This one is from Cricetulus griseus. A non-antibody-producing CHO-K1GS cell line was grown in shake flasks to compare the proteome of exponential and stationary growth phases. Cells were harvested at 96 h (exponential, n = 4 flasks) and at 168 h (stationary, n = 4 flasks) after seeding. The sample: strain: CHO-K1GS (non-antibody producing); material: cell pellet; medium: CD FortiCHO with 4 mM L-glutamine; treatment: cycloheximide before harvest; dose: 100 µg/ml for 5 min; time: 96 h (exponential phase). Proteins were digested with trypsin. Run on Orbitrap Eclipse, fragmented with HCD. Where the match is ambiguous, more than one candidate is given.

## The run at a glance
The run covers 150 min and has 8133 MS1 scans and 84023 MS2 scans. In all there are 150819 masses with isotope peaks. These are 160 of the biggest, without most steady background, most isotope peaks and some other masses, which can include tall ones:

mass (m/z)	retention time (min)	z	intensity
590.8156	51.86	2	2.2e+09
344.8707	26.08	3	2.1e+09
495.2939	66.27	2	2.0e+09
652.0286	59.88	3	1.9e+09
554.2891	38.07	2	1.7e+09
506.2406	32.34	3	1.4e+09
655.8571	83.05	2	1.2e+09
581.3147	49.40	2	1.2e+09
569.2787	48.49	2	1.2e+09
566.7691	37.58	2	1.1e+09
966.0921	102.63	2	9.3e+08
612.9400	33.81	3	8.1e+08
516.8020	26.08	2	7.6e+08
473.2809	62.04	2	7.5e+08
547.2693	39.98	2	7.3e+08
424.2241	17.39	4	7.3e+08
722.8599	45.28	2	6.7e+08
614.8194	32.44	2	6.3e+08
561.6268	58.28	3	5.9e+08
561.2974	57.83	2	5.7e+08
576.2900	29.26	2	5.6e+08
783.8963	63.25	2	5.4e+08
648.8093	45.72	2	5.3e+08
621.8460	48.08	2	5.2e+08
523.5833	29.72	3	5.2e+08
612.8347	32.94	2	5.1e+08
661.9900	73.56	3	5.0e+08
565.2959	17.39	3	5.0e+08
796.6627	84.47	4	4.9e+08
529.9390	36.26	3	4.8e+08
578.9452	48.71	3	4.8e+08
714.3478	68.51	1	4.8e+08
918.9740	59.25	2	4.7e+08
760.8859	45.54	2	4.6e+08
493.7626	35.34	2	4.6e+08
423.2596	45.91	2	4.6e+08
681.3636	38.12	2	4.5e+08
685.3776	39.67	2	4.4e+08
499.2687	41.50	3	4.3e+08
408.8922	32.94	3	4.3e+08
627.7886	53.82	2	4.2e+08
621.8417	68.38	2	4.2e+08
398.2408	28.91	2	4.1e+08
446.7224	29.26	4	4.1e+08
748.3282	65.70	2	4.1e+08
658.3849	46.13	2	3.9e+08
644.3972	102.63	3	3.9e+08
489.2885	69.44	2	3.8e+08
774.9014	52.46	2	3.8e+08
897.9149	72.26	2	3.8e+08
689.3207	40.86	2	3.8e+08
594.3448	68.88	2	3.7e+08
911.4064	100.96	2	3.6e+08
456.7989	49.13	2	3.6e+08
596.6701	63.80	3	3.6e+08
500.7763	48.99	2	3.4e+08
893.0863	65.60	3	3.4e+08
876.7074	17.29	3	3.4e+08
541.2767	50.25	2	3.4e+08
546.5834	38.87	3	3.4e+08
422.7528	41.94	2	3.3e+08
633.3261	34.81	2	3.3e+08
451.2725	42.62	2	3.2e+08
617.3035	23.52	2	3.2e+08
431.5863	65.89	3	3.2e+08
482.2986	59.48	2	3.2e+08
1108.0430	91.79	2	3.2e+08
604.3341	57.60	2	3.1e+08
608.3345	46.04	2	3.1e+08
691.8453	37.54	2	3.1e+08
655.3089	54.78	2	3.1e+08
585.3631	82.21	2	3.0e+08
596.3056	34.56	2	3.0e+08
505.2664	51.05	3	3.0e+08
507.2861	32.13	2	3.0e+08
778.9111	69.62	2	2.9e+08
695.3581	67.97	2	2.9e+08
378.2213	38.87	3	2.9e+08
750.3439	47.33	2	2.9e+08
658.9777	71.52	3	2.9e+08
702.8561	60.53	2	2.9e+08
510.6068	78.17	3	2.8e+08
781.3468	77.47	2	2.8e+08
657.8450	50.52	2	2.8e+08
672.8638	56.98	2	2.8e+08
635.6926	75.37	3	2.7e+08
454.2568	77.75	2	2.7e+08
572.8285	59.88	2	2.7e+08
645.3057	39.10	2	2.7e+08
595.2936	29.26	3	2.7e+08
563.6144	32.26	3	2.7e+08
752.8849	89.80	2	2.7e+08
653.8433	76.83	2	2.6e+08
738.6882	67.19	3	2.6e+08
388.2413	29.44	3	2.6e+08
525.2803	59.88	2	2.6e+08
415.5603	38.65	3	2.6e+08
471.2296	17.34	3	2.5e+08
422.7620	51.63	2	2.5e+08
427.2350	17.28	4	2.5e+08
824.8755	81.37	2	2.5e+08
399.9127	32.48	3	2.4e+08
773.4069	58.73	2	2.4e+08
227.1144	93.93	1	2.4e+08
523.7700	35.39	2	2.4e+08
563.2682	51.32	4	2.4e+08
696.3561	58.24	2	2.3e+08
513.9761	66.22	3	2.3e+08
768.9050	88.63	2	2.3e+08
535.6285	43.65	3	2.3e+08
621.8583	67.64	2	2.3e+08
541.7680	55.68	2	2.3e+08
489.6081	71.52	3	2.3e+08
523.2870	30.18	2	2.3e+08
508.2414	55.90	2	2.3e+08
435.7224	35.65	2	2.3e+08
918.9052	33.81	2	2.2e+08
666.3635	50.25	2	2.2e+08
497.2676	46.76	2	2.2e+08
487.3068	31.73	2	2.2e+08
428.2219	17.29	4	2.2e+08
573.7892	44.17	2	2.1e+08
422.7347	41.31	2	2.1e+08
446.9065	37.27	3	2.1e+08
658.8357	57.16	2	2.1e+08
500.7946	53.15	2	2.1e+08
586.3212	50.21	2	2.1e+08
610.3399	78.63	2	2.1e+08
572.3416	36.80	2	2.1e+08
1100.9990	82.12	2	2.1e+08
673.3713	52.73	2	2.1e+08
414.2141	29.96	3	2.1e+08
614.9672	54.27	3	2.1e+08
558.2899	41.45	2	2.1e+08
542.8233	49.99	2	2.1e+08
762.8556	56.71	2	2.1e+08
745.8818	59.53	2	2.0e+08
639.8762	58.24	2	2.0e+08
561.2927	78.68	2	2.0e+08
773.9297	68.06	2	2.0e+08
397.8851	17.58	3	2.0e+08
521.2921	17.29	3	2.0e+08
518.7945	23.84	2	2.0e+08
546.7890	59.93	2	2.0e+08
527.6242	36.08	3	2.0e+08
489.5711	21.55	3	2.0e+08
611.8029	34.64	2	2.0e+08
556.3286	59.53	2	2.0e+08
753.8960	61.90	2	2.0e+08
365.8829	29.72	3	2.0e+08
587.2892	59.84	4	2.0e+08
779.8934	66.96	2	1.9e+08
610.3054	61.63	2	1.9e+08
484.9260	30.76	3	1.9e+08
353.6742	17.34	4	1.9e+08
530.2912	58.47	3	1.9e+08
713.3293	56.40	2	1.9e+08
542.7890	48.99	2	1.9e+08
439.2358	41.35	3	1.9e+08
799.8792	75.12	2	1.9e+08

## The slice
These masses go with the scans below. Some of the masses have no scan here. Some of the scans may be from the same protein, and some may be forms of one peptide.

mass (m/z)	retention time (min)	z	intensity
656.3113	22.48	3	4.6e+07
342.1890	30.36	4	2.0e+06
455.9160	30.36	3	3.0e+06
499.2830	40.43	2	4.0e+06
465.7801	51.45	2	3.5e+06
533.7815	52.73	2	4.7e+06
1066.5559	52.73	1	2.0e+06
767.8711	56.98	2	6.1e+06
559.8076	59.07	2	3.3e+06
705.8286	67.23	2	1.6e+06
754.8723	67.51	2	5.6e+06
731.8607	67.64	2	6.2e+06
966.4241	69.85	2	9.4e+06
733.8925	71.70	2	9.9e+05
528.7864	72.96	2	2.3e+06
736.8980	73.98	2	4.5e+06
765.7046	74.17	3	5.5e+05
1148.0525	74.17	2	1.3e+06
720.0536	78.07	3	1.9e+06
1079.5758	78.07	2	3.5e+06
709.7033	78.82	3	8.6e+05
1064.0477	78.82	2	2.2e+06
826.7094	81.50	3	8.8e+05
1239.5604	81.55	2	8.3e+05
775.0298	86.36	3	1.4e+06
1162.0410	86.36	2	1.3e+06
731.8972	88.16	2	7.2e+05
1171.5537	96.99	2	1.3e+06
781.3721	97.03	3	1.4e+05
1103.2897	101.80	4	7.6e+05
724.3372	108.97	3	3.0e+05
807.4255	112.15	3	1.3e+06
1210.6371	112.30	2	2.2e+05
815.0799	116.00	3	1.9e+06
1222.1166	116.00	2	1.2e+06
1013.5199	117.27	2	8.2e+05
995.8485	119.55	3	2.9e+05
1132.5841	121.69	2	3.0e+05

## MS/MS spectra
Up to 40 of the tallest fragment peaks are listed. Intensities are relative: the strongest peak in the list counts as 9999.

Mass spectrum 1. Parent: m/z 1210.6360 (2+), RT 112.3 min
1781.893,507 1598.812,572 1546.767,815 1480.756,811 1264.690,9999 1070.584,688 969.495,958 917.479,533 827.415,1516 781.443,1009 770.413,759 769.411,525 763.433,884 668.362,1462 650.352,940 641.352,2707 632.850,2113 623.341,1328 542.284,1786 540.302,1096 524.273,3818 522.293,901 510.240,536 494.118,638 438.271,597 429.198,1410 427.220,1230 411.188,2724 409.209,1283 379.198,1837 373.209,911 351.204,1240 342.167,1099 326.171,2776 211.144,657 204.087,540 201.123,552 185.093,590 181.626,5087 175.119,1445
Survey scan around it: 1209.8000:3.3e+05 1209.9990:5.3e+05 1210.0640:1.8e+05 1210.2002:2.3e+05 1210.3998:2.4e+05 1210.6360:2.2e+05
Candidates, best first:
  [Acetyl]-ADLSLVDALTDPPPEIEGEIKR (90%)
Fragment assignments: y(1) (175.119); y(9) (1070.584); y(11) (1264.690); y(11)^2 (632.850); y(13) (1480.756); b(3) (342.167); b(4) (429.198); b(5) (542.284); b(6) (641.352); b(8) (827.415); b(4)-H2O (411.188); b(5)-H2O (524.273); b(6)-H2O (623.341); internal LS (201.123); internal LTDP (427.220)

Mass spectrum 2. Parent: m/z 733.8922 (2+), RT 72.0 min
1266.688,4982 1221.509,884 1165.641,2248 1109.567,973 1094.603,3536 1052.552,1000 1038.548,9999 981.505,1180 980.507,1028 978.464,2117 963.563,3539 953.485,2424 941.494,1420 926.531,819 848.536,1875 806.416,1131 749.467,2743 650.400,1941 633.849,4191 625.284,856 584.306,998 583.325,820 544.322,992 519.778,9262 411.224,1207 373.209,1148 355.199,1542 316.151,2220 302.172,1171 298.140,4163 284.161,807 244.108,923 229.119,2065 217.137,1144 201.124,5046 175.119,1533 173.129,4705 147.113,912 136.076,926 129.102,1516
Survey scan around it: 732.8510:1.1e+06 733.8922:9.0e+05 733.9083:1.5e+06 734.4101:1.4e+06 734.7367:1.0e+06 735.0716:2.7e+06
Candidates, best first:
  DISLPPETEAPLGK (90%)
Fragment assignments: y(1) (147.113); y(9) (941.494); y(10) (1038.548); y(10)^2 (519.778); b(2) (229.119); b(3) (316.151); y(1)-H2O (129.102); b(3)-H2O (298.140); b(4)-H2O (411.224); a(2) (201.124); internal PPETEA (625.284)
Likely co-fragmented peptide: TVTAMDVVYALKR (2+), giving y(1) (175.119); b(3) (302.172); b(4) (373.209); y(5) (650.400); y(6) (749.467); y(7) (848.536); y(8) (963.563); y(9) (1094.603); y(10) (1165.641); y(11) (1266.688)

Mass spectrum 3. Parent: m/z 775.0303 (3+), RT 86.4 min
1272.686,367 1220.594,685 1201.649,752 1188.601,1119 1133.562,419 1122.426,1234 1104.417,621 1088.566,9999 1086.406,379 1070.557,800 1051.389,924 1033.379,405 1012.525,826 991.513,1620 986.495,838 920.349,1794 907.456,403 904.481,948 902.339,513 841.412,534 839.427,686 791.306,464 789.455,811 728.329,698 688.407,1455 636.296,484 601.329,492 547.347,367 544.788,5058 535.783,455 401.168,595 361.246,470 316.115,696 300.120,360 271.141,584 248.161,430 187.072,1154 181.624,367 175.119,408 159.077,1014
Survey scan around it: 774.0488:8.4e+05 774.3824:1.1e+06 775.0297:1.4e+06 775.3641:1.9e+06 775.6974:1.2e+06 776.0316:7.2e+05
Candidates, best first:
  DAESSTAEEMALPSDTPMVLTK (99%)
Fragment assignments: y(2) (248.161); y(3) (361.246); y(6) (688.407); y(7) (789.455); y(8) (904.481); y(9) (991.513); y(10) (1088.566); y(10)^2 (544.788); y(11) (1201.649); y(11)^2 (601.329); y(12) (1272.686); b(2) (187.072); b(3) (316.115); b(8) (791.306); b(9) (920.349); b(10) (1051.389); b(11) (1122.426); y(10)-H2O (1070.557); y(10)-H2O^2 (535.783); b(9)-H2O (902.339); b(10)-H2O (1033.379); b(11)-H2O (1104.417); a(2) (159.077); internal PSD (300.120); internal PSDT (401.168)
Likely co-fragmented peptide: NSQSFFSGLFGGSSK (2+), giving y(9) (839.427); y(10) (986.495); y(11) (1133.562); y(12) (1220.594)

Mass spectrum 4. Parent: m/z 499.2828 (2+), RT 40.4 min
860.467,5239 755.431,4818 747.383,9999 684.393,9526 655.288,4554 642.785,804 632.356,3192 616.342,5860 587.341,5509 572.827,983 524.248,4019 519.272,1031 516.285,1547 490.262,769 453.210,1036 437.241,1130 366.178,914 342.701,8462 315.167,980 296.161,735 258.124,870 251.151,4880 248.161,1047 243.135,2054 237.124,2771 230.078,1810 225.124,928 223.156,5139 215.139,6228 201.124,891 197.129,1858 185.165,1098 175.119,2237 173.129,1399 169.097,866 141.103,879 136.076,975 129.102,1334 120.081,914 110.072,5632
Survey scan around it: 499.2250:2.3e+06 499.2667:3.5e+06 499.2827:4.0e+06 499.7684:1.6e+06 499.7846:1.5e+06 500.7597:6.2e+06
Candidates, best first:
  EIAPPIETK (99%)
Fragment assignments: y(2) (248.161); y(5) (587.341); y(6) (684.393); y(6)^2 (342.701); y(7) (755.431); b(2) (243.135); y(1)-H2O (129.102); b(2)-H2O (225.124); b(3)-H2O (296.161); a(2) (215.139); internal PPIE (437.241)
Likely co-fragmented peptide: HLDLALC[Carbamidomethyl]R (2+), giving y(1) (175.119); b(2) (251.151); b(3) (366.178); y(4) (519.272); y(5) (632.356); y(6) (747.383); y(7) (860.467)

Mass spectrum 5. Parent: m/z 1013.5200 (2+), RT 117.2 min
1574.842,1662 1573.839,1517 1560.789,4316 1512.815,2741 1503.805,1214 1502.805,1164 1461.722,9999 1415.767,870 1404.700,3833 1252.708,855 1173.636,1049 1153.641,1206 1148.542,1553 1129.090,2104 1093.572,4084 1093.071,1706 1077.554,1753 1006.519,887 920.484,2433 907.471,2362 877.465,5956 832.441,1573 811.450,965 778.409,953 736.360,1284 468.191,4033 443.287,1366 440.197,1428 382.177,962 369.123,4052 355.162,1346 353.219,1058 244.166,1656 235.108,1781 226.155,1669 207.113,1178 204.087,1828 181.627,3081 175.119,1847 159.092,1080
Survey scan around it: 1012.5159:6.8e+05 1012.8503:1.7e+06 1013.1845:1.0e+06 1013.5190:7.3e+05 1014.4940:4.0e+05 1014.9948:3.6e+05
Candidates, best first: unassigned

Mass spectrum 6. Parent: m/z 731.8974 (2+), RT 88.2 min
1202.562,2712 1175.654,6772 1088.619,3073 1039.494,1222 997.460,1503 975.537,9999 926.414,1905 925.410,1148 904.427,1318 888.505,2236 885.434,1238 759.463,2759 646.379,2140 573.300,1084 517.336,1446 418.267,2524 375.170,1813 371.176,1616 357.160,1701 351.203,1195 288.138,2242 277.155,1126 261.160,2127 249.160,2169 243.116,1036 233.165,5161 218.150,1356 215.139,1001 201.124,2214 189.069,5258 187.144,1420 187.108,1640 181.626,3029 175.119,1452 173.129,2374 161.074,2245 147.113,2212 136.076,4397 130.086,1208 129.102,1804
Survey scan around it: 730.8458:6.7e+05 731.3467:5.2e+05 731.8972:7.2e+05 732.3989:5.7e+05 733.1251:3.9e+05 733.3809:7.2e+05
Candidates, best first:
  GMVSLSEIEVSLAK (99%)
Fragment assignments: y(1) (147.113); y(2) (218.150); y(4) (418.267); y(5) (517.336); y(6) (646.379); y(7) (759.463); y(8) (888.505); y(9) (975.537); y(10) (1088.619); y(11) (1175.654); b(2) (189.069); b(3) (288.138); b(4) (375.170); y(1)-H2O (129.102); y(1)-NH3 (130.086); y(2)-NH3 (201.124); b(4)-H2O (357.160); a(2) (161.074); internal VS (187.108)

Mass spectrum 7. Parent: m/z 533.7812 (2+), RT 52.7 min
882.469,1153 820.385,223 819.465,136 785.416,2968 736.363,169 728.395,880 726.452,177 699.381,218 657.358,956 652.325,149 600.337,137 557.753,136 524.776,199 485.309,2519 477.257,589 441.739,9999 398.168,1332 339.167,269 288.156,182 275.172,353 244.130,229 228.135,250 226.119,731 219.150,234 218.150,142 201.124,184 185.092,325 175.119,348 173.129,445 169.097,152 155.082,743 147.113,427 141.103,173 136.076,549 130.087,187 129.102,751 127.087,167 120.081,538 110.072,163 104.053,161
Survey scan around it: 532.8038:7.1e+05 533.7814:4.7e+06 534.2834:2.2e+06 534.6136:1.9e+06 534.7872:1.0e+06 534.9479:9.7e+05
Candidates, best first:
  [Acetyl]-AAPGAGDPLGAK (99%)
Fragment assignments: y(1) (147.113); y(2) (218.150); y(3) (275.172); y(5) (485.309); y(6) (600.337); y(7) (657.358); y(8) (728.395); y(9) (785.416); y(10) (882.469); y(10)^2 (441.739); y(11)^2 (477.257); b(2) (185.092); b(4) (339.167); y(1)-H2O (129.102); y(1)-NH3 (130.087); y(2)-NH3 (201.124); p-H2O^2 (524.776); internal PG-CO (127.087); internal AP-CO (141.103); internal PG (155.082); internal AP (169.097); internal APG (226.119); internal PGAGD (398.168)

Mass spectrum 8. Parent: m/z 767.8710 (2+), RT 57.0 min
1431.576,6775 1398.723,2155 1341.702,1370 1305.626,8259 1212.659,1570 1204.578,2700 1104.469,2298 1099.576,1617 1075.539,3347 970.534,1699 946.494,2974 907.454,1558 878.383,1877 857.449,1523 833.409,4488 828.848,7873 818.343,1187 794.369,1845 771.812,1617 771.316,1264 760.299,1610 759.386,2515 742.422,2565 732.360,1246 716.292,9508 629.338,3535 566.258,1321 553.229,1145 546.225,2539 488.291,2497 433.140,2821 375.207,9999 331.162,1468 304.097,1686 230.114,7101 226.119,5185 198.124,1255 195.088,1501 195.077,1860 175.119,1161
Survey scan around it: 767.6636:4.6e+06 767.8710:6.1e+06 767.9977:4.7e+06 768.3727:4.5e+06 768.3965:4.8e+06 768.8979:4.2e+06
Candidates, best first:
  TQTEEITEDIPMK (99%)
Fragment assignments: y(3) (375.207); y(4) (488.291); y(6) (732.360); y(7) (833.409); y(8) (946.494); y(9) (1075.539); y(10) (1204.578); y(11) (1305.626); b(2) (230.114); b(3) (331.162)
Likely co-fragmented peptide: HGELELDIPGAQTR (2+), giving y(1) (175.119); b(2) (195.088); b(5) (566.258); y(6) (629.338); y(7) (742.422); b(7) (794.369); y(8) (857.449); b(8) (907.454); y(9) (970.534); y(10) (1099.576); y(11) (1212.659); y(12) (1341.702); y(13) (1398.723)

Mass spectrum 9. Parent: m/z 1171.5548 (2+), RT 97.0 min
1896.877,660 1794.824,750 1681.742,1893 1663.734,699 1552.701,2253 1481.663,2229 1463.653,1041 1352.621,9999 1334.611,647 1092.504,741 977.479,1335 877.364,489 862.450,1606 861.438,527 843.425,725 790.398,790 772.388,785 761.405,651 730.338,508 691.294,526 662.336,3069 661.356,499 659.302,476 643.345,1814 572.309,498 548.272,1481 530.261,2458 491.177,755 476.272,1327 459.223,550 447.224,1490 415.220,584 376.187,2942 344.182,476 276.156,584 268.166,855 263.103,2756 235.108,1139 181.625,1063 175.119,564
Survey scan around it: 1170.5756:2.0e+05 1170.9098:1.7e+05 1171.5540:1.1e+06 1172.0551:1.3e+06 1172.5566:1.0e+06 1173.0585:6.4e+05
Candidates, best first:
  DFIATLEAEPYDDTVGETVEK (99%)
Fragment assignments: y(2) (276.156); y(4) (476.272); y(6) (662.336); y(7) (761.405); y(8) (862.450); y(9) (977.479); y(10) (1092.504); y(12) (1352.621); y(13) (1481.663); y(14) (1552.701); y(15) (1681.742); y(16) (1794.824); b(2) (263.103); b(3) (376.187); b(4) (447.224); b(5) (548.272); b(6) (661.356); b(7) (790.398); b(8) (861.438); y(12)-H2O (1334.611); y(13)-H2O (1463.653); y(15)-H2O (1663.734); b(5)-H2O (530.261); b(6)-H2O (643.345); b(7)-H2O (772.388); b(8)-H2O (843.425); a(2) (235.108); internal TLE (344.182); internal ATLE (415.220); internal PYDD (491.177); internal PYDDTV (691.294)

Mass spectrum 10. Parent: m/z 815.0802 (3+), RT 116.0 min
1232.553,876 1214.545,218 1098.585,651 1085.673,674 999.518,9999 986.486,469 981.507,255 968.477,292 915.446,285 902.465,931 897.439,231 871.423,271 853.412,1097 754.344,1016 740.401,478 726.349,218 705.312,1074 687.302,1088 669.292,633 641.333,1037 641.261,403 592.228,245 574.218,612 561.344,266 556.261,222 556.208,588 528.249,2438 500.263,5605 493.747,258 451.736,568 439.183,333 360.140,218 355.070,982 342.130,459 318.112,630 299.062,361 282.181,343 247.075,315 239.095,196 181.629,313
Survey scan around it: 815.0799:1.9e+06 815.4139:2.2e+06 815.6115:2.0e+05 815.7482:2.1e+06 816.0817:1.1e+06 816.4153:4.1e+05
Candidates, best first:
  ETEMTLPIAMDLVPPEDMALVK (90%)
Fragment assignments: y(5) (561.344); y(8) (902.465); y(8)^2 (451.736); y(9) (999.518); y(9)^2 (500.263); y(10) (1098.585); b(3) (360.140); b(5) (592.228); b(6) (705.312); b(8) (915.446); b(9) (986.486); b(11) (1232.553); y(9)-H2O (981.507); b(3)-H2O (342.130); b(5)-H2O (574.218); b(6)-H2O (687.302); b(8)-H2O (897.439); b(9)-H2O (968.477); b(11)-H2O (1214.545); internal MD (247.075); internal PIA (282.181); internal AMD (318.112); internal PPED (439.183); internal PIAMD (528.249); internal PPEDMA (641.261); internal PIAMDL (641.333)

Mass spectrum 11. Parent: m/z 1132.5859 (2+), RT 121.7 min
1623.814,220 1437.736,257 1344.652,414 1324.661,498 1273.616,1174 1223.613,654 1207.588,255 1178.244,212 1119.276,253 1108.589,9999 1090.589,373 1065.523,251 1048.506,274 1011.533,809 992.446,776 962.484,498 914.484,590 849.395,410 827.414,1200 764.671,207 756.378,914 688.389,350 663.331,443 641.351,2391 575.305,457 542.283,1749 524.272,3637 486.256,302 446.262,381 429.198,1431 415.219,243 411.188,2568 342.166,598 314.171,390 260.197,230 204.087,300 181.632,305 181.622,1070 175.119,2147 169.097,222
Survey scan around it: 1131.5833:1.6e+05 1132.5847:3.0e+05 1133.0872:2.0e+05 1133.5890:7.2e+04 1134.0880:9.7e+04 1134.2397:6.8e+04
Relative to scan 1, the neutral mass is about 156.10 Da lighter. Recurring here: scan 1's b(3), b(4), b(5), b(6) and b(8). Moved by the same mass: scan 1's y(9) to 914.484 (y(8) here), y(11) to 1108.589 (y(10) here), y(13) to 1324.661 (y(12) here).
Candidates, best first:
  [Acetyl]-ADLSLVDALTDPPPEIEGEIK (99%)
Fragment assignments: y(2) (260.197); y(4) (446.262); y(5) (575.305); y(6) (688.389); y(8) (914.484); y(9) (1011.533); y(10) (1108.589); y(11) (1223.613); y(12) (1324.661); y(13) (1437.736); y(15) (1623.814); b(3) (342.166); b(4) (429.198); b(5) (542.283); b(6) (641.351); b(7) (756.378); b(8) (827.414); b(4)-H2O (411.188); b(5)-H2O (524.272); a(3) (314.171); internal SLVD (415.219); internal PPPEIE (663.331)

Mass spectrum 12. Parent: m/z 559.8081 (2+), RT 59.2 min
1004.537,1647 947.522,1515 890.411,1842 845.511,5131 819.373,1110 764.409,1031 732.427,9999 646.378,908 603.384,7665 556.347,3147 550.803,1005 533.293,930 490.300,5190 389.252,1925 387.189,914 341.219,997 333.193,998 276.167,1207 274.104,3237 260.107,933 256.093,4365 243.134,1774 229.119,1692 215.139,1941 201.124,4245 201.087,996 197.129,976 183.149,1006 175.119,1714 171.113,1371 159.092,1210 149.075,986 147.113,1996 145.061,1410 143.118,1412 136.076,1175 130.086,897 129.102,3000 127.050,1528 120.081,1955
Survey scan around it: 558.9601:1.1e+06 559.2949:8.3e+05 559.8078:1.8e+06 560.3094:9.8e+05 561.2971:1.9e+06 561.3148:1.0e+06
Candidates, best first:
  GSELELTLTR (99%)
Fragment assignments: y(1) (175.119); y(2) (276.167); y(3) (389.252); y(4) (490.300); y(5) (603.384); y(6) (732.427); y(7) (845.511); b(2) (145.061); b(3) (274.104); b(4) (387.189); b(2)-H2O (127.050); b(3)-H2O (256.093); p-H2O^2 (550.803); internal LT-H2O (197.129); internal LT (215.139); internal EL (243.134)

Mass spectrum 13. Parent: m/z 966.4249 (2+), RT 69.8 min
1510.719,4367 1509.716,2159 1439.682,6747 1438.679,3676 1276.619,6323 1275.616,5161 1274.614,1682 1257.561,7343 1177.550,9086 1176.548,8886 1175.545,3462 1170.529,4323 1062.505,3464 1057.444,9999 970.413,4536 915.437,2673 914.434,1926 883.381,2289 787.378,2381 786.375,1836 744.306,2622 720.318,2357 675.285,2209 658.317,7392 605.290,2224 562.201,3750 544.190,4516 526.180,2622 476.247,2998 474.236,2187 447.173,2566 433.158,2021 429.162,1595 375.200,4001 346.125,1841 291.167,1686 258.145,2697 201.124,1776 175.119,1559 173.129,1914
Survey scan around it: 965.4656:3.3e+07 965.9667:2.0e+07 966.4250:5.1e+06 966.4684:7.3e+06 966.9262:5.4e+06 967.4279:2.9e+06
Candidates, best first:
  [Acetyl]-STDTDLSLSSYDEGQGSK (99%)
Fragment assignments: y(3) (291.167); y(5) (476.247); y(6) (605.290); y(7) (720.318); y(8) (883.381); y(9) (970.413); y(10) (1057.444); y(11) (1170.529); y(12) (1257.561); b(3) (346.125); b(4) (447.173); b(5) (562.201); b(6) (675.285); b(4)-H2O (429.162); b(5)-H2O (544.190); b(7)-H2O (744.306); internal TDTD (433.158)
Likely co-fragmented peptide: SLGYAYVNFQQPADAER (2+), giving y(1) (175.119); b(2) (201.124); b(3) (258.145); y(3) (375.200); y(6) (658.317); y(7) (786.375); y(8) (914.434); y(10) (1175.545); y(11) (1274.614)

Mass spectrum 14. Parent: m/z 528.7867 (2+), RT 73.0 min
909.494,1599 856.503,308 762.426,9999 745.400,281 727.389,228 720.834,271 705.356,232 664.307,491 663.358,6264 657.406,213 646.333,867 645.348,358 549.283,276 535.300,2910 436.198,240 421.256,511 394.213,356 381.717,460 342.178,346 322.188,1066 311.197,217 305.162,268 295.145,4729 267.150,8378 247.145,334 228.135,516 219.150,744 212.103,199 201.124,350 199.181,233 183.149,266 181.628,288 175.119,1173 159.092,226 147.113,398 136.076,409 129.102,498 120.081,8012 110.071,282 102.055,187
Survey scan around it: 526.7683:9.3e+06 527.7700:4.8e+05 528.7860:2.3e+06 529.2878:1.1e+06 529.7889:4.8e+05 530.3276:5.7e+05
Candidates, best first:
  FFVQNVFR (99%)
Fragment assignments: y(1) (175.119); y(2) (322.188); y(3) (421.256); y(4) (535.300); y(5) (663.358); y(6) (762.426); y(6)^2 (381.717); y(7) (909.494); b(2) (295.145); b(3) (394.213); y(2)-NH3 (305.162); y(5)-NH3 (646.333); y(6)-NH3 (745.400); a(2) (267.150); internal FV-CO (219.150); internal VQ (228.135); internal FV (247.145); internal VQN (342.178); imm F (120.081)

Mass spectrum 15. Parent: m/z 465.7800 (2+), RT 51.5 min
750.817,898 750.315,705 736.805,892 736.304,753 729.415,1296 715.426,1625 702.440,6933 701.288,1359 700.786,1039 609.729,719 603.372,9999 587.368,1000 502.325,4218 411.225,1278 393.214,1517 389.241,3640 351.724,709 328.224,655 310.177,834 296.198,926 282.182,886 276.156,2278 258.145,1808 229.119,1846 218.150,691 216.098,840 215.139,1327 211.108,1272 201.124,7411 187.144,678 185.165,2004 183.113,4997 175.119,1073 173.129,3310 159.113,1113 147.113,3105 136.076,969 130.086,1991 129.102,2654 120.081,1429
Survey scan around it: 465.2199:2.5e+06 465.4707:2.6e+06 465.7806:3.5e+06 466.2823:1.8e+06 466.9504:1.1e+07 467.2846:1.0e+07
Candidates, best first:
  EVVTLLEK (99%)
Fragment assignments: y(1) (147.113); y(2) (276.156); y(3) (389.241); y(4) (502.325); y(5) (603.372); y(6) (702.440); y(6)^2 (351.724); b(2) (229.119); y(1)-H2O (129.102); y(1)-NH3 (130.086); y(2)-H2O (258.145); b(2)-H2O (211.108); b(3)-H2O (310.177); b(4)-H2O (411.225); a(2) (201.124); internal TL-CO (187.144); internal TL (215.139); internal TLL (328.224)

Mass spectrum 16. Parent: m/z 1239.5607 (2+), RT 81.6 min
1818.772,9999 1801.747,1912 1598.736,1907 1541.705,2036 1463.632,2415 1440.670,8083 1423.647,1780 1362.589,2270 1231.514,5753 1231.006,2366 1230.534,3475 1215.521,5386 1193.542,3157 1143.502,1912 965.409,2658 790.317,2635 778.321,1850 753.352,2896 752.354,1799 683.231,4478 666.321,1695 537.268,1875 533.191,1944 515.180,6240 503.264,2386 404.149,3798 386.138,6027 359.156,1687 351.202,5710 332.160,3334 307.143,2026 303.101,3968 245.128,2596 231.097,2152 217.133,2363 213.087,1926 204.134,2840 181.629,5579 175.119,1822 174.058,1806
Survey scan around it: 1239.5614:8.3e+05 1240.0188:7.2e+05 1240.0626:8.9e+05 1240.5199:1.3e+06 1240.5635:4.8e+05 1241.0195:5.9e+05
Candidates, best first:
  VMPFSSAC[Carbamidomethyl]GTPLSNFESNQNYK (90%)
Fragment assignments: y(5) (666.321); y(6) (753.352); y(9) (1143.502); y(10) (1230.534); y(12) (1440.670); y(13) (1541.705); y(14) (1598.736); y(12)-NH3 (1423.647)

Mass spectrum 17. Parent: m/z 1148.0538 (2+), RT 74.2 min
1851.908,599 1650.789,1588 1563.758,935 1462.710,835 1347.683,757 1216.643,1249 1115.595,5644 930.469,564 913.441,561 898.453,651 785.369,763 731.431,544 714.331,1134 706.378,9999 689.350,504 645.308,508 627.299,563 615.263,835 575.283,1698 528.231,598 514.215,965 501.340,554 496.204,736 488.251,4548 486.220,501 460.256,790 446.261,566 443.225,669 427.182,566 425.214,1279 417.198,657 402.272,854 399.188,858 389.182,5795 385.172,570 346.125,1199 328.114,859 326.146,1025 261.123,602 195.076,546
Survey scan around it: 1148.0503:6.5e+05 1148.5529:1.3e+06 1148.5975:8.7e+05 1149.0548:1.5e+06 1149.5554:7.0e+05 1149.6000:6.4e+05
Candidates, best first:
  ETDVSLSTDMTPGTETEVALAK (90%)
Fragment assignments: y(4) (402.272); y(5) (501.340); y(7) (731.431); y(11) (1115.595); y(12) (1216.643); y(13) (1347.683); y(14) (1462.710); y(15) (1563.758); y(16) (1650.789); b(3) (346.125); b(6) (645.308); b(3)-H2O (328.114); b(4)-H2O (427.182); b(5)-H2O (514.215); b(6)-H2O (627.299); b(7)-H2O (714.331); internal PGTE (385.172); internal LSTD (417.198); internal PGTET (486.220); internal PGTETE (615.263)

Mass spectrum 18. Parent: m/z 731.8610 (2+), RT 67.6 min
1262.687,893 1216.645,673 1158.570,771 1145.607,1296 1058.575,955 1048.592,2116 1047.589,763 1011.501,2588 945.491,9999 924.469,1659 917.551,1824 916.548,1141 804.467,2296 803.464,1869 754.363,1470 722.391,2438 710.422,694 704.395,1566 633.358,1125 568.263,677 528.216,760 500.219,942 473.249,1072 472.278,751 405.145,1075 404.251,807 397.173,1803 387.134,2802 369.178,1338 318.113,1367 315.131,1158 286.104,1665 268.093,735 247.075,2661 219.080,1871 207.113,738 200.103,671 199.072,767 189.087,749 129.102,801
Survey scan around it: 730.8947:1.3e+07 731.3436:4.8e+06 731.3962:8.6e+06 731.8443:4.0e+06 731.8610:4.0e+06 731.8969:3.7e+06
Candidates, best first:
  DMASLPESEVSLGK (90%)
Fragment assignments: y(4) (404.251); y(9) (945.491); y(9)^2 (473.249); y(10) (1058.575); y(11) (1145.607); y(12) (1216.645); b(2) (247.075); b(3) (318.113); b(4) (405.145); y(1)-H2O (129.102); b(4)-H2O (387.134); b(5)-H2O (500.219); a(2) (219.080)
Likely co-fragmented peptide: QADVMIVAGTLTNK (2+), giving b(2) (200.103); b(3) (315.131); y(6) (633.358); y(7) (704.395); y(8) (803.464); y(9) (916.548); y(10) (1047.589)

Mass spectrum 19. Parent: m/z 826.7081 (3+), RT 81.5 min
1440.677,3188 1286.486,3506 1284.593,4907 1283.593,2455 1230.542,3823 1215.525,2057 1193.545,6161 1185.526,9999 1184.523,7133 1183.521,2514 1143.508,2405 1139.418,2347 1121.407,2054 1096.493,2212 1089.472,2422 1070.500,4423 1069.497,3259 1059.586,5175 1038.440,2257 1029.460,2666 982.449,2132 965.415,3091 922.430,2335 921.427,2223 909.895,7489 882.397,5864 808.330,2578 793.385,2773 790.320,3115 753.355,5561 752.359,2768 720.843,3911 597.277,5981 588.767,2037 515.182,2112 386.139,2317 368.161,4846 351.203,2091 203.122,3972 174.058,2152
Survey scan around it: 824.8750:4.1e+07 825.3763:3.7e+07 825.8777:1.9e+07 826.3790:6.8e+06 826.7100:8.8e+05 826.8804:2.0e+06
Same neutral mass as scan 16, in a different charge state and at about the same time. The peaks in common include that scan's y(6), y(9), y(10) and y(12).
Candidates, best first:
  VMPFSSAC[Carbamidomethyl]GTPLSNFESNQNYK (90%)
Fragment assignments: y(6) (753.355); y(7) (882.397); y(8) (1029.460); y(9) (1143.508); y(10) (1230.542); y(12) (1440.677); y(12)^2 (720.843); b(10) (1038.440); a(2) (203.122)

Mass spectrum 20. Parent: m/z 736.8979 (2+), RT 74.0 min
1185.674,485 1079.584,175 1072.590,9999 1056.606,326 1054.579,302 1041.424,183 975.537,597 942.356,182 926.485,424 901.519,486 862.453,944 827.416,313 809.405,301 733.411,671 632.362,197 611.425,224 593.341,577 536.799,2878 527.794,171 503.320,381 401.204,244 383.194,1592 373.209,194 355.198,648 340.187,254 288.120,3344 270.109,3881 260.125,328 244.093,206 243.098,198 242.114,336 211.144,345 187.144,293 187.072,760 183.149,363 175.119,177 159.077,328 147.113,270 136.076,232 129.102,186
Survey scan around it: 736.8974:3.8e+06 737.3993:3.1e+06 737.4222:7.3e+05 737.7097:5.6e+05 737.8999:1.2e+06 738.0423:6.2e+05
Candidates, best first:
  DATLPLETEGSLVK (99%)
Fragment assignments: y(1) (147.113); y(5) (503.320); y(6) (632.362); y(7) (733.411); y(8) (862.453); y(9) (975.537); y(10) (1072.590); y(10)^2 (536.799); y(11) (1185.674); y(11)^2 (593.341); b(2) (187.072); b(3) (288.120); b(4) (401.204); y(1)-H2O (129.102); y(10)-H2O (1054.579); y(10)-H2O^2 (527.794); b(3)-H2O (270.109); b(4)-H2O (383.194); a(2) (159.077); a(3) (260.125); a(4) (373.209); internal LP-CO (183.149); internal LP (211.144); internal PLE (340.187)

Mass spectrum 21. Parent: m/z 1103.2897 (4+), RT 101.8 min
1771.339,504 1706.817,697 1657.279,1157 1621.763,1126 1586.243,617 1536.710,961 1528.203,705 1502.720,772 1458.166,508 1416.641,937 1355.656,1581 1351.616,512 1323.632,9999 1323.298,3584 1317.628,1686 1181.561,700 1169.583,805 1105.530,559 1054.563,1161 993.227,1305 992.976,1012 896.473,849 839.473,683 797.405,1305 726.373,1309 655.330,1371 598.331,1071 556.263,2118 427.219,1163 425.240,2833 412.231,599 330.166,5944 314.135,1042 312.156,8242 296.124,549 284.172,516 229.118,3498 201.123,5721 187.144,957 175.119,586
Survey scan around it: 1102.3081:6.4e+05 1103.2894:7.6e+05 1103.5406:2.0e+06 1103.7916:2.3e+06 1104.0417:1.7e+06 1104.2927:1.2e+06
Candidates, best first:
  DITLPSELEVAAVQIENKENEQAQEEFGEDSQLQSVQHK (90%)
Fragment assignments: y(2) (284.172); y(3) (412.231); y(5) (598.331); y(7) (839.473); y(9) (1054.563); y(10) (1169.583); y(12) (1355.656); y(13) (1502.720); y(23)^2 (1351.616); y(26)^2 (1536.710); y(27)^2 (1586.243); y(28)^2 (1621.763); y(29)^2 (1657.279); y(30)^2 (1706.817); y(31)^2 (1771.339); y(35)^3 (1323.298); b(2) (229.118); b(3) (330.166); y(26)-NH3^2 (1528.203); b(3)-H2O (312.156); b(4)-H2O (425.240); a(2) (201.123); internal PSE-H2O (296.124); internal PSE (314.135); internal LPSE (427.219); internal PSELE (556.263); internal PSELEV (655.330); y(35)^3 isotope (1323.632)

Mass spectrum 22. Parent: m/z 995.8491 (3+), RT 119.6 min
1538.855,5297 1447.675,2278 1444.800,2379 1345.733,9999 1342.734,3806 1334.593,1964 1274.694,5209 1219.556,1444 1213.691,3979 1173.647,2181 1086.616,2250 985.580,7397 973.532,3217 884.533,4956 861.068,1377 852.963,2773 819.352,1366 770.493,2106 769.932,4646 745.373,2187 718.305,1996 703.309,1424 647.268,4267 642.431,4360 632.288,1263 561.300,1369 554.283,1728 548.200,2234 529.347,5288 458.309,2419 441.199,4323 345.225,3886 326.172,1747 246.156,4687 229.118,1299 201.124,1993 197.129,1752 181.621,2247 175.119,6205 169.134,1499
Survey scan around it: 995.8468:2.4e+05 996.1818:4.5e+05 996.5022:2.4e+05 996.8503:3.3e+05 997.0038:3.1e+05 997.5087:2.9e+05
Candidates, best first:
  DLSSTQLC[Carbamidomethyl]SNLDLPVEDLTNQIALVAR (99%)
Fragment assignments: y(1) (175.119); y(2) (246.156); y(3) (345.225); y(4) (458.309); y(5) (529.347); y(6) (642.431); y(7) (770.493); y(8) (884.533); y(9) (985.580); y(11) (1213.691); y(12) (1342.734); y(14) (1538.855); y(14)^2 (769.932); b(2) (229.118); b(6) (632.288); b(7) (745.373); b(11) (1219.556); b(12) (1334.593); b(13) (1447.675); a(2) (201.124); internal PV-CO (169.134); internal PV (197.129); internal DLP (326.172); internal PVED (441.199); internal PVEDL (554.283)

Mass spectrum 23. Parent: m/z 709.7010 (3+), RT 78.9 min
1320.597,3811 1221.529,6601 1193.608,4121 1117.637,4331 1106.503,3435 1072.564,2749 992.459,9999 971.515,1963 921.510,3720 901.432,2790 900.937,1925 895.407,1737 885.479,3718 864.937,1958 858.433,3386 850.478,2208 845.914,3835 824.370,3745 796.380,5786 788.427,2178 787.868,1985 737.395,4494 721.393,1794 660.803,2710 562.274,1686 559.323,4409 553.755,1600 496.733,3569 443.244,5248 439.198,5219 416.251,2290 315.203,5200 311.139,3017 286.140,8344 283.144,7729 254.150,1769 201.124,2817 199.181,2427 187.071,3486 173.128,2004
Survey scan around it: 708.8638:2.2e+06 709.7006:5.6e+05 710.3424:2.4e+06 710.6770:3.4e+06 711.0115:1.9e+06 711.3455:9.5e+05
Candidates, best first:
  DAVLPSETELTLDNNVTPAK (90%)
Fragment assignments: y(3) (315.203); y(4) (416.251); y(8) (858.433); y(9) (971.515); y(10) (1072.564); y(16)^2 (864.937); b(2) (187.071); b(3) (286.140); y(2)-NH3 (201.124)
Likely co-fragmented peptide: YFQVGTIVDNPADFYHSR (3+), giving b(2) (311.139); b(3) (439.198); y(4) (562.274); y(6) (824.370); y(7) (895.407); y(8) (992.459); y(9) (1106.503); y(10) (1221.529); y(11) (1320.597)

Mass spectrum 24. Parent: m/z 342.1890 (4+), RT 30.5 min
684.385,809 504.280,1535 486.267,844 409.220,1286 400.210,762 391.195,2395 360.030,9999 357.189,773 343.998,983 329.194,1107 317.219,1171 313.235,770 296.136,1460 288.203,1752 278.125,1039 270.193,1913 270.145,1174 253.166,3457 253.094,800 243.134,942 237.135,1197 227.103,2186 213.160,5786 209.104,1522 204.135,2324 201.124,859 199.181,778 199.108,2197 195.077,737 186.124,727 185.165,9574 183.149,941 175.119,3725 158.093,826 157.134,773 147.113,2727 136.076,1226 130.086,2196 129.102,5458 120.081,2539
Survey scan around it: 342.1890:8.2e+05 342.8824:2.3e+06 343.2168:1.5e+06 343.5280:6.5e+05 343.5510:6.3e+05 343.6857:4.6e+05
Candidates, best first:
  LRAEPDHMVLGK (99%)
Fragment assignments: y(1) (147.113); y(2) (204.135); y(3) (317.219); y(6) (684.385); y(7)^2 (400.210); b(2) (270.193); y(1)-H2O (129.102); y(1)-NH3 (130.086); y(2)-H2O (186.124); b(2)-NH3 (253.166); a(3) (313.235)

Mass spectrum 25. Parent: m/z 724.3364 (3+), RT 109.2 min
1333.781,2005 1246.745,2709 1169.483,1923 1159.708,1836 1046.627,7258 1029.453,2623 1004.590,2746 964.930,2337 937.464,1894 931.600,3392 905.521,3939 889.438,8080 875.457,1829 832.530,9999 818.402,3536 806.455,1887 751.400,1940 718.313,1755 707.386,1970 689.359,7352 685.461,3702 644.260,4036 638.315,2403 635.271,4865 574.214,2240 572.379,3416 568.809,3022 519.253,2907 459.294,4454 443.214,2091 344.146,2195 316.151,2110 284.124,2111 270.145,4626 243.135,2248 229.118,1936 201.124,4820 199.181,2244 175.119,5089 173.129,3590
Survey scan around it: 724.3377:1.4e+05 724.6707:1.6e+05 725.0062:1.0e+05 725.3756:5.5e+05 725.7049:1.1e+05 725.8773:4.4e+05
Candidates, best first:
  EFEDAFPADFIAEGIDQTR (90%)
Fragment assignments: y(1) (175.119); y(4) (519.253); y(6) (689.359); y(7) (818.402); y(8) (889.438); b(10) (1169.483); b(5)-H2O (574.214); internal PAD (284.124)

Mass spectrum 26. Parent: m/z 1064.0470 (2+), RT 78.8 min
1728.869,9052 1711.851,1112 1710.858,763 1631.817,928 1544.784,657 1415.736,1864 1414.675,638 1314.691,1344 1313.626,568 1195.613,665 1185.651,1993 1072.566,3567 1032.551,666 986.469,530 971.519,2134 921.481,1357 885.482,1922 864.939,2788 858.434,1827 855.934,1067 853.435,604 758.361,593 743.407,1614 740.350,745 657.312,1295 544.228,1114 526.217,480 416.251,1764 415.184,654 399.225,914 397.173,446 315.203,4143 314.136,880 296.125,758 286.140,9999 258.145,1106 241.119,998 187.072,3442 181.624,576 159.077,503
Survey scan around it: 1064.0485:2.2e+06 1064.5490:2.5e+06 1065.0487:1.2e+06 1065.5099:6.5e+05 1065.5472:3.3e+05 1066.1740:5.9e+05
The same neutral mass as scan 23, at another charge and at about the same time. Recurring here: that scan's b(2), b(3), y(3), y(4), y(8), y(9), y(10) and y(16)^2.
Candidates, best first:
  DAVLPSETELTLDNNVTPAK (99%)
Fragment assignments: y(3) (315.203); y(4) (416.251); y(7) (743.407); y(8) (858.434); y(9) (971.519); y(10) (1072.566); y(11) (1185.651); y(12) (1314.691); y(13) (1415.736); y(14) (1544.784); y(15) (1631.817); y(16) (1728.869); y(16)^2 (864.939); y(17)^2 (921.481); b(2) (187.072); b(3) (286.140); b(4) (399.225); b(16) (1711.851); y(16)-H2O (1710.858); y(16)-H2O^2 (855.934); a(2) (159.077); a(3) (258.145); internal PSE-H2O (296.125); internal PSE (314.136); internal PSET (415.184); internal PSETE (544.228); internal PSETEL (657.312)

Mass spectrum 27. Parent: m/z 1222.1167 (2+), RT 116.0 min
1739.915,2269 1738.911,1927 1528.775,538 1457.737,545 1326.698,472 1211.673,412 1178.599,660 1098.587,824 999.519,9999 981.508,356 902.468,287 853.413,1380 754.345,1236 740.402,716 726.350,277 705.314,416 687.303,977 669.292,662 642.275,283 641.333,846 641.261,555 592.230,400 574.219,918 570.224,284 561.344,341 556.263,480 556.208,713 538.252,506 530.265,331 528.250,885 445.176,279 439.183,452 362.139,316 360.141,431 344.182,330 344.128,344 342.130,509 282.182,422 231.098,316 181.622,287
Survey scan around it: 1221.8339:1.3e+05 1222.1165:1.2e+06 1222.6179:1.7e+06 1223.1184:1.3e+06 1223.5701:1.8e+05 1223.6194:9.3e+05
The same neutral mass as scan 10, at another charge and at about the same time. The peaks in common include that scan's b(3), b(5), b(6), y(5), y(8), y(9) and y(10).
Candidates, best first:
  ETEMTLPIAMDLVPPEDMALVK (99%)
Fragment assignments: y(5) (561.344); y(8) (902.468); y(9) (999.519); y(10) (1098.587); y(11) (1211.673); y(12) (1326.698); y(13) (1457.737); y(14) (1528.775); y(16) (1738.911); b(2) (231.098); b(3) (360.141); b(5) (592.230); b(6) (705.314); y(9)-H2O (981.508); b(3)-H2O (342.130); b(5)-H2O (574.219); b(6)-H2O (687.303); internal PIA (282.182); internal TEM-H2O (344.128); internal TEM (362.139); internal PPED (439.183); internal PIAMD (528.250); internal PPEDM (570.224); internal PPEDMA (641.261); internal PIAMDL (641.333); y(16) isotope (1739.915)

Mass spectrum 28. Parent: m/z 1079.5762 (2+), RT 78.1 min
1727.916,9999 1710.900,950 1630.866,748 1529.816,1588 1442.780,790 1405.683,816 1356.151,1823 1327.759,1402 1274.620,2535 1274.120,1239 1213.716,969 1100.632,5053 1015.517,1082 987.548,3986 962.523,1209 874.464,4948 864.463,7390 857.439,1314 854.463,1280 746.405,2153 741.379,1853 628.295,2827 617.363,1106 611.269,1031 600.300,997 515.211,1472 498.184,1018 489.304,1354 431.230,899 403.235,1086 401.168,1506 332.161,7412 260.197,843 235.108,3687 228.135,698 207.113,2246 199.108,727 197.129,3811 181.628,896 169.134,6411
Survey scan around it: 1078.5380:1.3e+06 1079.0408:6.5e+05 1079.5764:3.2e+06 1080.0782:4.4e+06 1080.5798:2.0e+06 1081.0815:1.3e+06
Candidates, best first:
  AYPVPTSDNILIQEQTQLK (99%)
Fragment assignments: y(2) (260.197); y(4) (489.304); y(5) (617.363); y(6) (746.405); y(7) (874.464); y(8) (987.548); y(9) (1100.632); y(10) (1213.716); y(11) (1327.759); y(12) (1442.780); y(13) (1529.816); y(14) (1630.866); y(15) (1727.916); y(15)^2 (864.463); y(17)^2 (962.523); b(2) (235.108); b(3) (332.161); b(4) (431.230); y(7)-NH3 (857.439); y(15)-NH3 (1710.900); a(2) (207.113); a(4) (403.235); internal PV-CO (169.134); internal PV (197.129); internal PT (199.108); internal NI (228.135); internal PTSD (401.168); internal PTSDN (515.211); internal PTSDNI (628.295)

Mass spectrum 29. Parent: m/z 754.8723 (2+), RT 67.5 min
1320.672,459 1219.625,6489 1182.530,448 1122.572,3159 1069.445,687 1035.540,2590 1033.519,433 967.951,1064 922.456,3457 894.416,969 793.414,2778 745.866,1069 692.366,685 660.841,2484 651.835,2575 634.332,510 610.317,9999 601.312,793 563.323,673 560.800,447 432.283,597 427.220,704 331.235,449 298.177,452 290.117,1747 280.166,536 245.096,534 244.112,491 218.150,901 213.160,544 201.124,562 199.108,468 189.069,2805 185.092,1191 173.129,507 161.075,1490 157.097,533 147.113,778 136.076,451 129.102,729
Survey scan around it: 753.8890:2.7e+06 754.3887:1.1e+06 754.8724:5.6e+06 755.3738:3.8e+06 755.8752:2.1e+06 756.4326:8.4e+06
Candidates, best first:
  GMTPSLETEMTLAK (99%)
Fragment assignments: y(1) (147.113); y(2) (218.150); y(3) (331.235); y(4) (432.283); y(5) (563.323); y(6) (692.366); y(7) (793.414); y(8) (922.456); y(9) (1035.540); y(10) (1122.572); y(11) (1219.625); y(11)^2 (610.317); y(12) (1320.672); y(12)^2 (660.841); b(2) (189.069); b(3) (290.117); y(1)-H2O (129.102); y(2)-NH3 (201.124); y(11)-H2O^2 (601.312); y(12)-H2O^2 (651.835); a(2) (161.075); p-H2O^2 (745.866); internal PS-CO (157.097); internal PS (185.092); internal TP (199.108); internal PSL-H2O (280.166); internal PSL (298.177); internal PSLE (427.220)

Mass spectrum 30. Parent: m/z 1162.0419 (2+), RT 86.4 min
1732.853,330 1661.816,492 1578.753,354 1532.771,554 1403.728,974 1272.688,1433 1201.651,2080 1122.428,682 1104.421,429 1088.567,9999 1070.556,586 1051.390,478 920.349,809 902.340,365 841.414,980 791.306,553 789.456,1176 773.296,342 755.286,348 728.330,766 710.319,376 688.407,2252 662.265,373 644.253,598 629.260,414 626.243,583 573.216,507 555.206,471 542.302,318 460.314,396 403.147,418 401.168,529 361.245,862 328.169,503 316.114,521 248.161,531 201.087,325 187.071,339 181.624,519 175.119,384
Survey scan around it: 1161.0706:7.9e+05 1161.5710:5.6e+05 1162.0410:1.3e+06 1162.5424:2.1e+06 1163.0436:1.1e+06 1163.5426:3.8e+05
The same neutral mass as scan 3, in a different charge state and at about the same time. The peaks in common include that scan's b(11), y(2), y(3), y(6), y(7), y(10), y(11) and y(12).
Candidates, best first:
  DAESSTAEEMALPSDTPMVLTK (99%)
Fragment assignments: y(2) (248.161); y(3) (361.245); y(4) (460.314); y(6) (688.407); y(7) (789.456); y(10) (1088.567); y(11) (1201.651); y(12) (1272.688); y(13) (1403.728); y(14) (1532.771); y(15) (1661.816); y(16) (1732.853); b(2) (187.071); b(3) (316.114); b(4) (403.147); b(7) (662.265); b(8) (791.306); b(9) (920.349); b(10) (1051.390); b(11) (1122.428); y(10)-H2O (1070.556); b(6)-H2O (573.216); b(7)-H2O (644.253); b(8)-H2O (773.296); b(9)-H2O (902.340); b(11)-H2O (1104.421); internal AE (201.087); internal PMV (328.169); internal PSDT (401.168); internal PMVLT (542.302); internal PSDTPM (629.260)

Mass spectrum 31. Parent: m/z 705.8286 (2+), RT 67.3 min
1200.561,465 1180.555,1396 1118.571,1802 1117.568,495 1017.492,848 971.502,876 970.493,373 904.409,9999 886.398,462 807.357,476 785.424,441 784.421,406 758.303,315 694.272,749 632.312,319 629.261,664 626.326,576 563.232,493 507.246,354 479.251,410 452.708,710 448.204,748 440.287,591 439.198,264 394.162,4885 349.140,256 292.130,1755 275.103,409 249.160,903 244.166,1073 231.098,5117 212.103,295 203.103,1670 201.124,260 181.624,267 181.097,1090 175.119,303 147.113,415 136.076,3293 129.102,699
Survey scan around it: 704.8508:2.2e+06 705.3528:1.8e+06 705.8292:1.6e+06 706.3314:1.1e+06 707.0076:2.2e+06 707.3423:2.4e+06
Candidates, best first:
  TEYIPLMDGDEK (99%)
Fragment assignments: y(1) (147.113); y(4) (448.204); y(5) (563.232); y(6) (694.272); y(7) (807.357); y(8) (904.409); y(8)^2 (452.708); y(9) (1017.492); y(10) (1180.555); b(2) (231.098); b(3) (394.162); b(4) (507.246); y(1)-H2O (129.102); y(8)-H2O (886.398); a(2) (203.103); a(4) (479.251); internal PLMDGD (629.261); imm Y (136.076)

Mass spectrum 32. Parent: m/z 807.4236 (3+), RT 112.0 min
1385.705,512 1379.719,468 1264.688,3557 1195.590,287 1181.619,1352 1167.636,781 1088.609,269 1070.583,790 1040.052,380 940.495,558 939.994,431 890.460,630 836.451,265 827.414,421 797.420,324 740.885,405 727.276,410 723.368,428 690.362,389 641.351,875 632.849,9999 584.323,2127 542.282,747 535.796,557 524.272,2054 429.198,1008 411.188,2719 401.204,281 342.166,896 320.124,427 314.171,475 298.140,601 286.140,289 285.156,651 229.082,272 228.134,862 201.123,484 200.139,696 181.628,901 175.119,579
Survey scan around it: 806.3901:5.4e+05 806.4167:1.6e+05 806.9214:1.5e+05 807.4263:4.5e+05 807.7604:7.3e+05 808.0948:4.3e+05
The same neutral mass as scan 1, at another charge and at about the same time. The peaks in common include scan 1's b(4), b(5), b(6), b(8), y(1), y(9), y(11) and y(11)^2.
Candidates, best first:
  [Acetyl]-ADLSLVDALTDPPPEIEGEIKR (99%)
Fragment assignments: y(1) (175.119); y(9) (1070.583); y(9)^2 (535.796); y(10) (1167.636); y(10)^2 (584.323); y(11) (1264.688); y(11)^2 (632.849); y(12) (1379.719); y(12)^2 (690.362); y(13)^2 (740.885); y(14)^2 (797.420); y(16)^2 (890.460); y(17)^2 (939.994); y(19)^2 (1040.052); b(2) (229.082); b(3) (342.166); b(4) (429.198); b(5) (542.282); b(6) (641.351); b(8) (827.414); b(9) (940.495); y(3)-NH3^2 (200.139); b(4)-H2O (411.188); b(5)-H2O (524.272); a(3) (314.171); a(4) (401.204); internal LS (201.123); internal VDA (286.140)

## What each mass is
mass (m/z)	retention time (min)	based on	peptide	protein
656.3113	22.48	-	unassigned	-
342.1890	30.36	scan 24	LRAEPDHMVLGK	Iars1
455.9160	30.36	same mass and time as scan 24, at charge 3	LRAEPDHMVLGK	Iars1
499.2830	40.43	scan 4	EIAPPIETK	Microtubule-associated protein (A0A061I677)
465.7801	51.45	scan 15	EVVTLLEK	Microtubule-associated protein (A0A061I677)
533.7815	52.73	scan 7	[Acetyl]-AAPGAGDPLGAK	Cytochrome c oxidase assembly factor 3 (G3HLY8)
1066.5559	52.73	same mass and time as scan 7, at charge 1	[Acetyl]-AAPGAGDPLGAK	Cytochrome c oxidase assembly factor 3 (G3HLY8)
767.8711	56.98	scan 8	TQTEEITEDIPMK	Iars1
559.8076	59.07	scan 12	GSELELTLTR	Iars1
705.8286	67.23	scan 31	TEYIPLMDGDEK	Microtubule-associated protein (A0A061I677)
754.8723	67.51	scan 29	GMTPSLETEMTLAK	Microtubule-associated protein (A0A061I677)
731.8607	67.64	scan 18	DMASLPESEVSLGK	Microtubule-associated protein (A0A061I677)
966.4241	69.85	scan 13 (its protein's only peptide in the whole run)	[Acetyl]-STDTDLSLSSYDEGQGSK	Hypoxia induced protein, domain containing protein (A0A061I779) (rests on one peptide)
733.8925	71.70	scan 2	DISLPPETEAPLGK	Microtubule-associated protein (A0A061I677)
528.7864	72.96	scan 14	FFVQNVFR	Iars1
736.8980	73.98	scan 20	DATLPLETEGSLVK	Microtubule-associated protein (A0A061I677)
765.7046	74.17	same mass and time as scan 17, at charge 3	ETDVSLSTDMTPGTETEVALAK	Microtubule-associated protein (A0A061I677)
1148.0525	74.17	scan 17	ETDVSLSTDMTPGTETEVALAK	Microtubule-associated protein (A0A061I677)
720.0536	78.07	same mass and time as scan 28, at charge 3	AYPVPTSDNILIQEQTQLK	Iars1
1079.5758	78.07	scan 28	AYPVPTSDNILIQEQTQLK	Iars1
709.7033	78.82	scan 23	DAVLPSETELTLDNNVTPAK	Microtubule-associated protein (A0A061I677)
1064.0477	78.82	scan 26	DAVLPSETELTLDNNVTPAK	Microtubule-associated protein (A0A061I677)
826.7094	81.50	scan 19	VMPFSSAC[Carbamidomethyl]GTPLSNFESNQNYK	Iars1
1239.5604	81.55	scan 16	VMPFSSAC[Carbamidomethyl]GTPLSNFESNQNYK	Iars1
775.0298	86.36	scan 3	DAESSTAEEMALPSDTPMVLTK	Microtubule-associated protein (A0A061I677)
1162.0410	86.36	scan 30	DAESSTAEEMALPSDTPMVLTK	Microtubule-associated protein (A0A061I677)
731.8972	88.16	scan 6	GMVSLSEIEVSLAK	Microtubule-associated protein (A0A061I677)
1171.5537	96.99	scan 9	DFIATLEAEPYDDTVGETVEK	Microtubule-associated protein (A0A061I677)
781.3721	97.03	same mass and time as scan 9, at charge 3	DFIATLEAEPYDDTVGETVEK	Microtubule-associated protein (A0A061I677)
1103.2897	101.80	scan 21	DITLPSELEVAAVQIENKENEQAQEEFGEDSQLQSVQHK	Microtubule-associated protein (A0A061I677)
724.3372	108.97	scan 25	EFEDAFPADFIAEGIDQTR	Iars1
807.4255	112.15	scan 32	[Acetyl]-ADLSLVDALTDPPPEIEGEIKR	Microtubule-associated protein (A0A061I677)
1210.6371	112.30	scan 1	[Acetyl]-ADLSLVDALTDPPPEIEGEIKR	Microtubule-associated protein (A0A061I677)
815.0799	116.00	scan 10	ETEMTLPIAMDLVPPEDMALVK	Microtubule-associated protein (A0A061I677)
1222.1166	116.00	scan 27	ETEMTLPIAMDLVPPEDMALVK	Microtubule-associated protein (A0A061I677)
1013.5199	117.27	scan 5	unassigned	-
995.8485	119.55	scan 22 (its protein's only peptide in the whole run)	DLSSTQLC[Carbamidomethyl]SNLDLPVEDLTNQIALVAR	Sppl2b (rests on one peptide)
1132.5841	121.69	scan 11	[Acetyl]-ADLSLVDALTDPPPEIEGEIK	Microtubule-associated protein (A0A061I677)

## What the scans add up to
- Scans 1, 2, 3, 4, 6, 9, 10, 11, 15, 17, 18, 20, 21, 23, 26, 27, 29, 30, 31 and 32: 16 peptides of Microtubule-associated protein (H671_4g12678, A0A061I677). These scans cover residues 7-61, 262-283, 360-381, 390-462, 468-489 and 511-583 of its 1118 residues.
- Scans 8, 12, 14, 16, 19, 24, 25 and 28: 7 peptides of Isoleucine--tRNA ligase, cytoplasmic (Iars1, G3HP24). These scans cover residues 178-199, 547-565, 662-669, 892-903, 1043-1071 and 1232-1244 of its 1262 residues.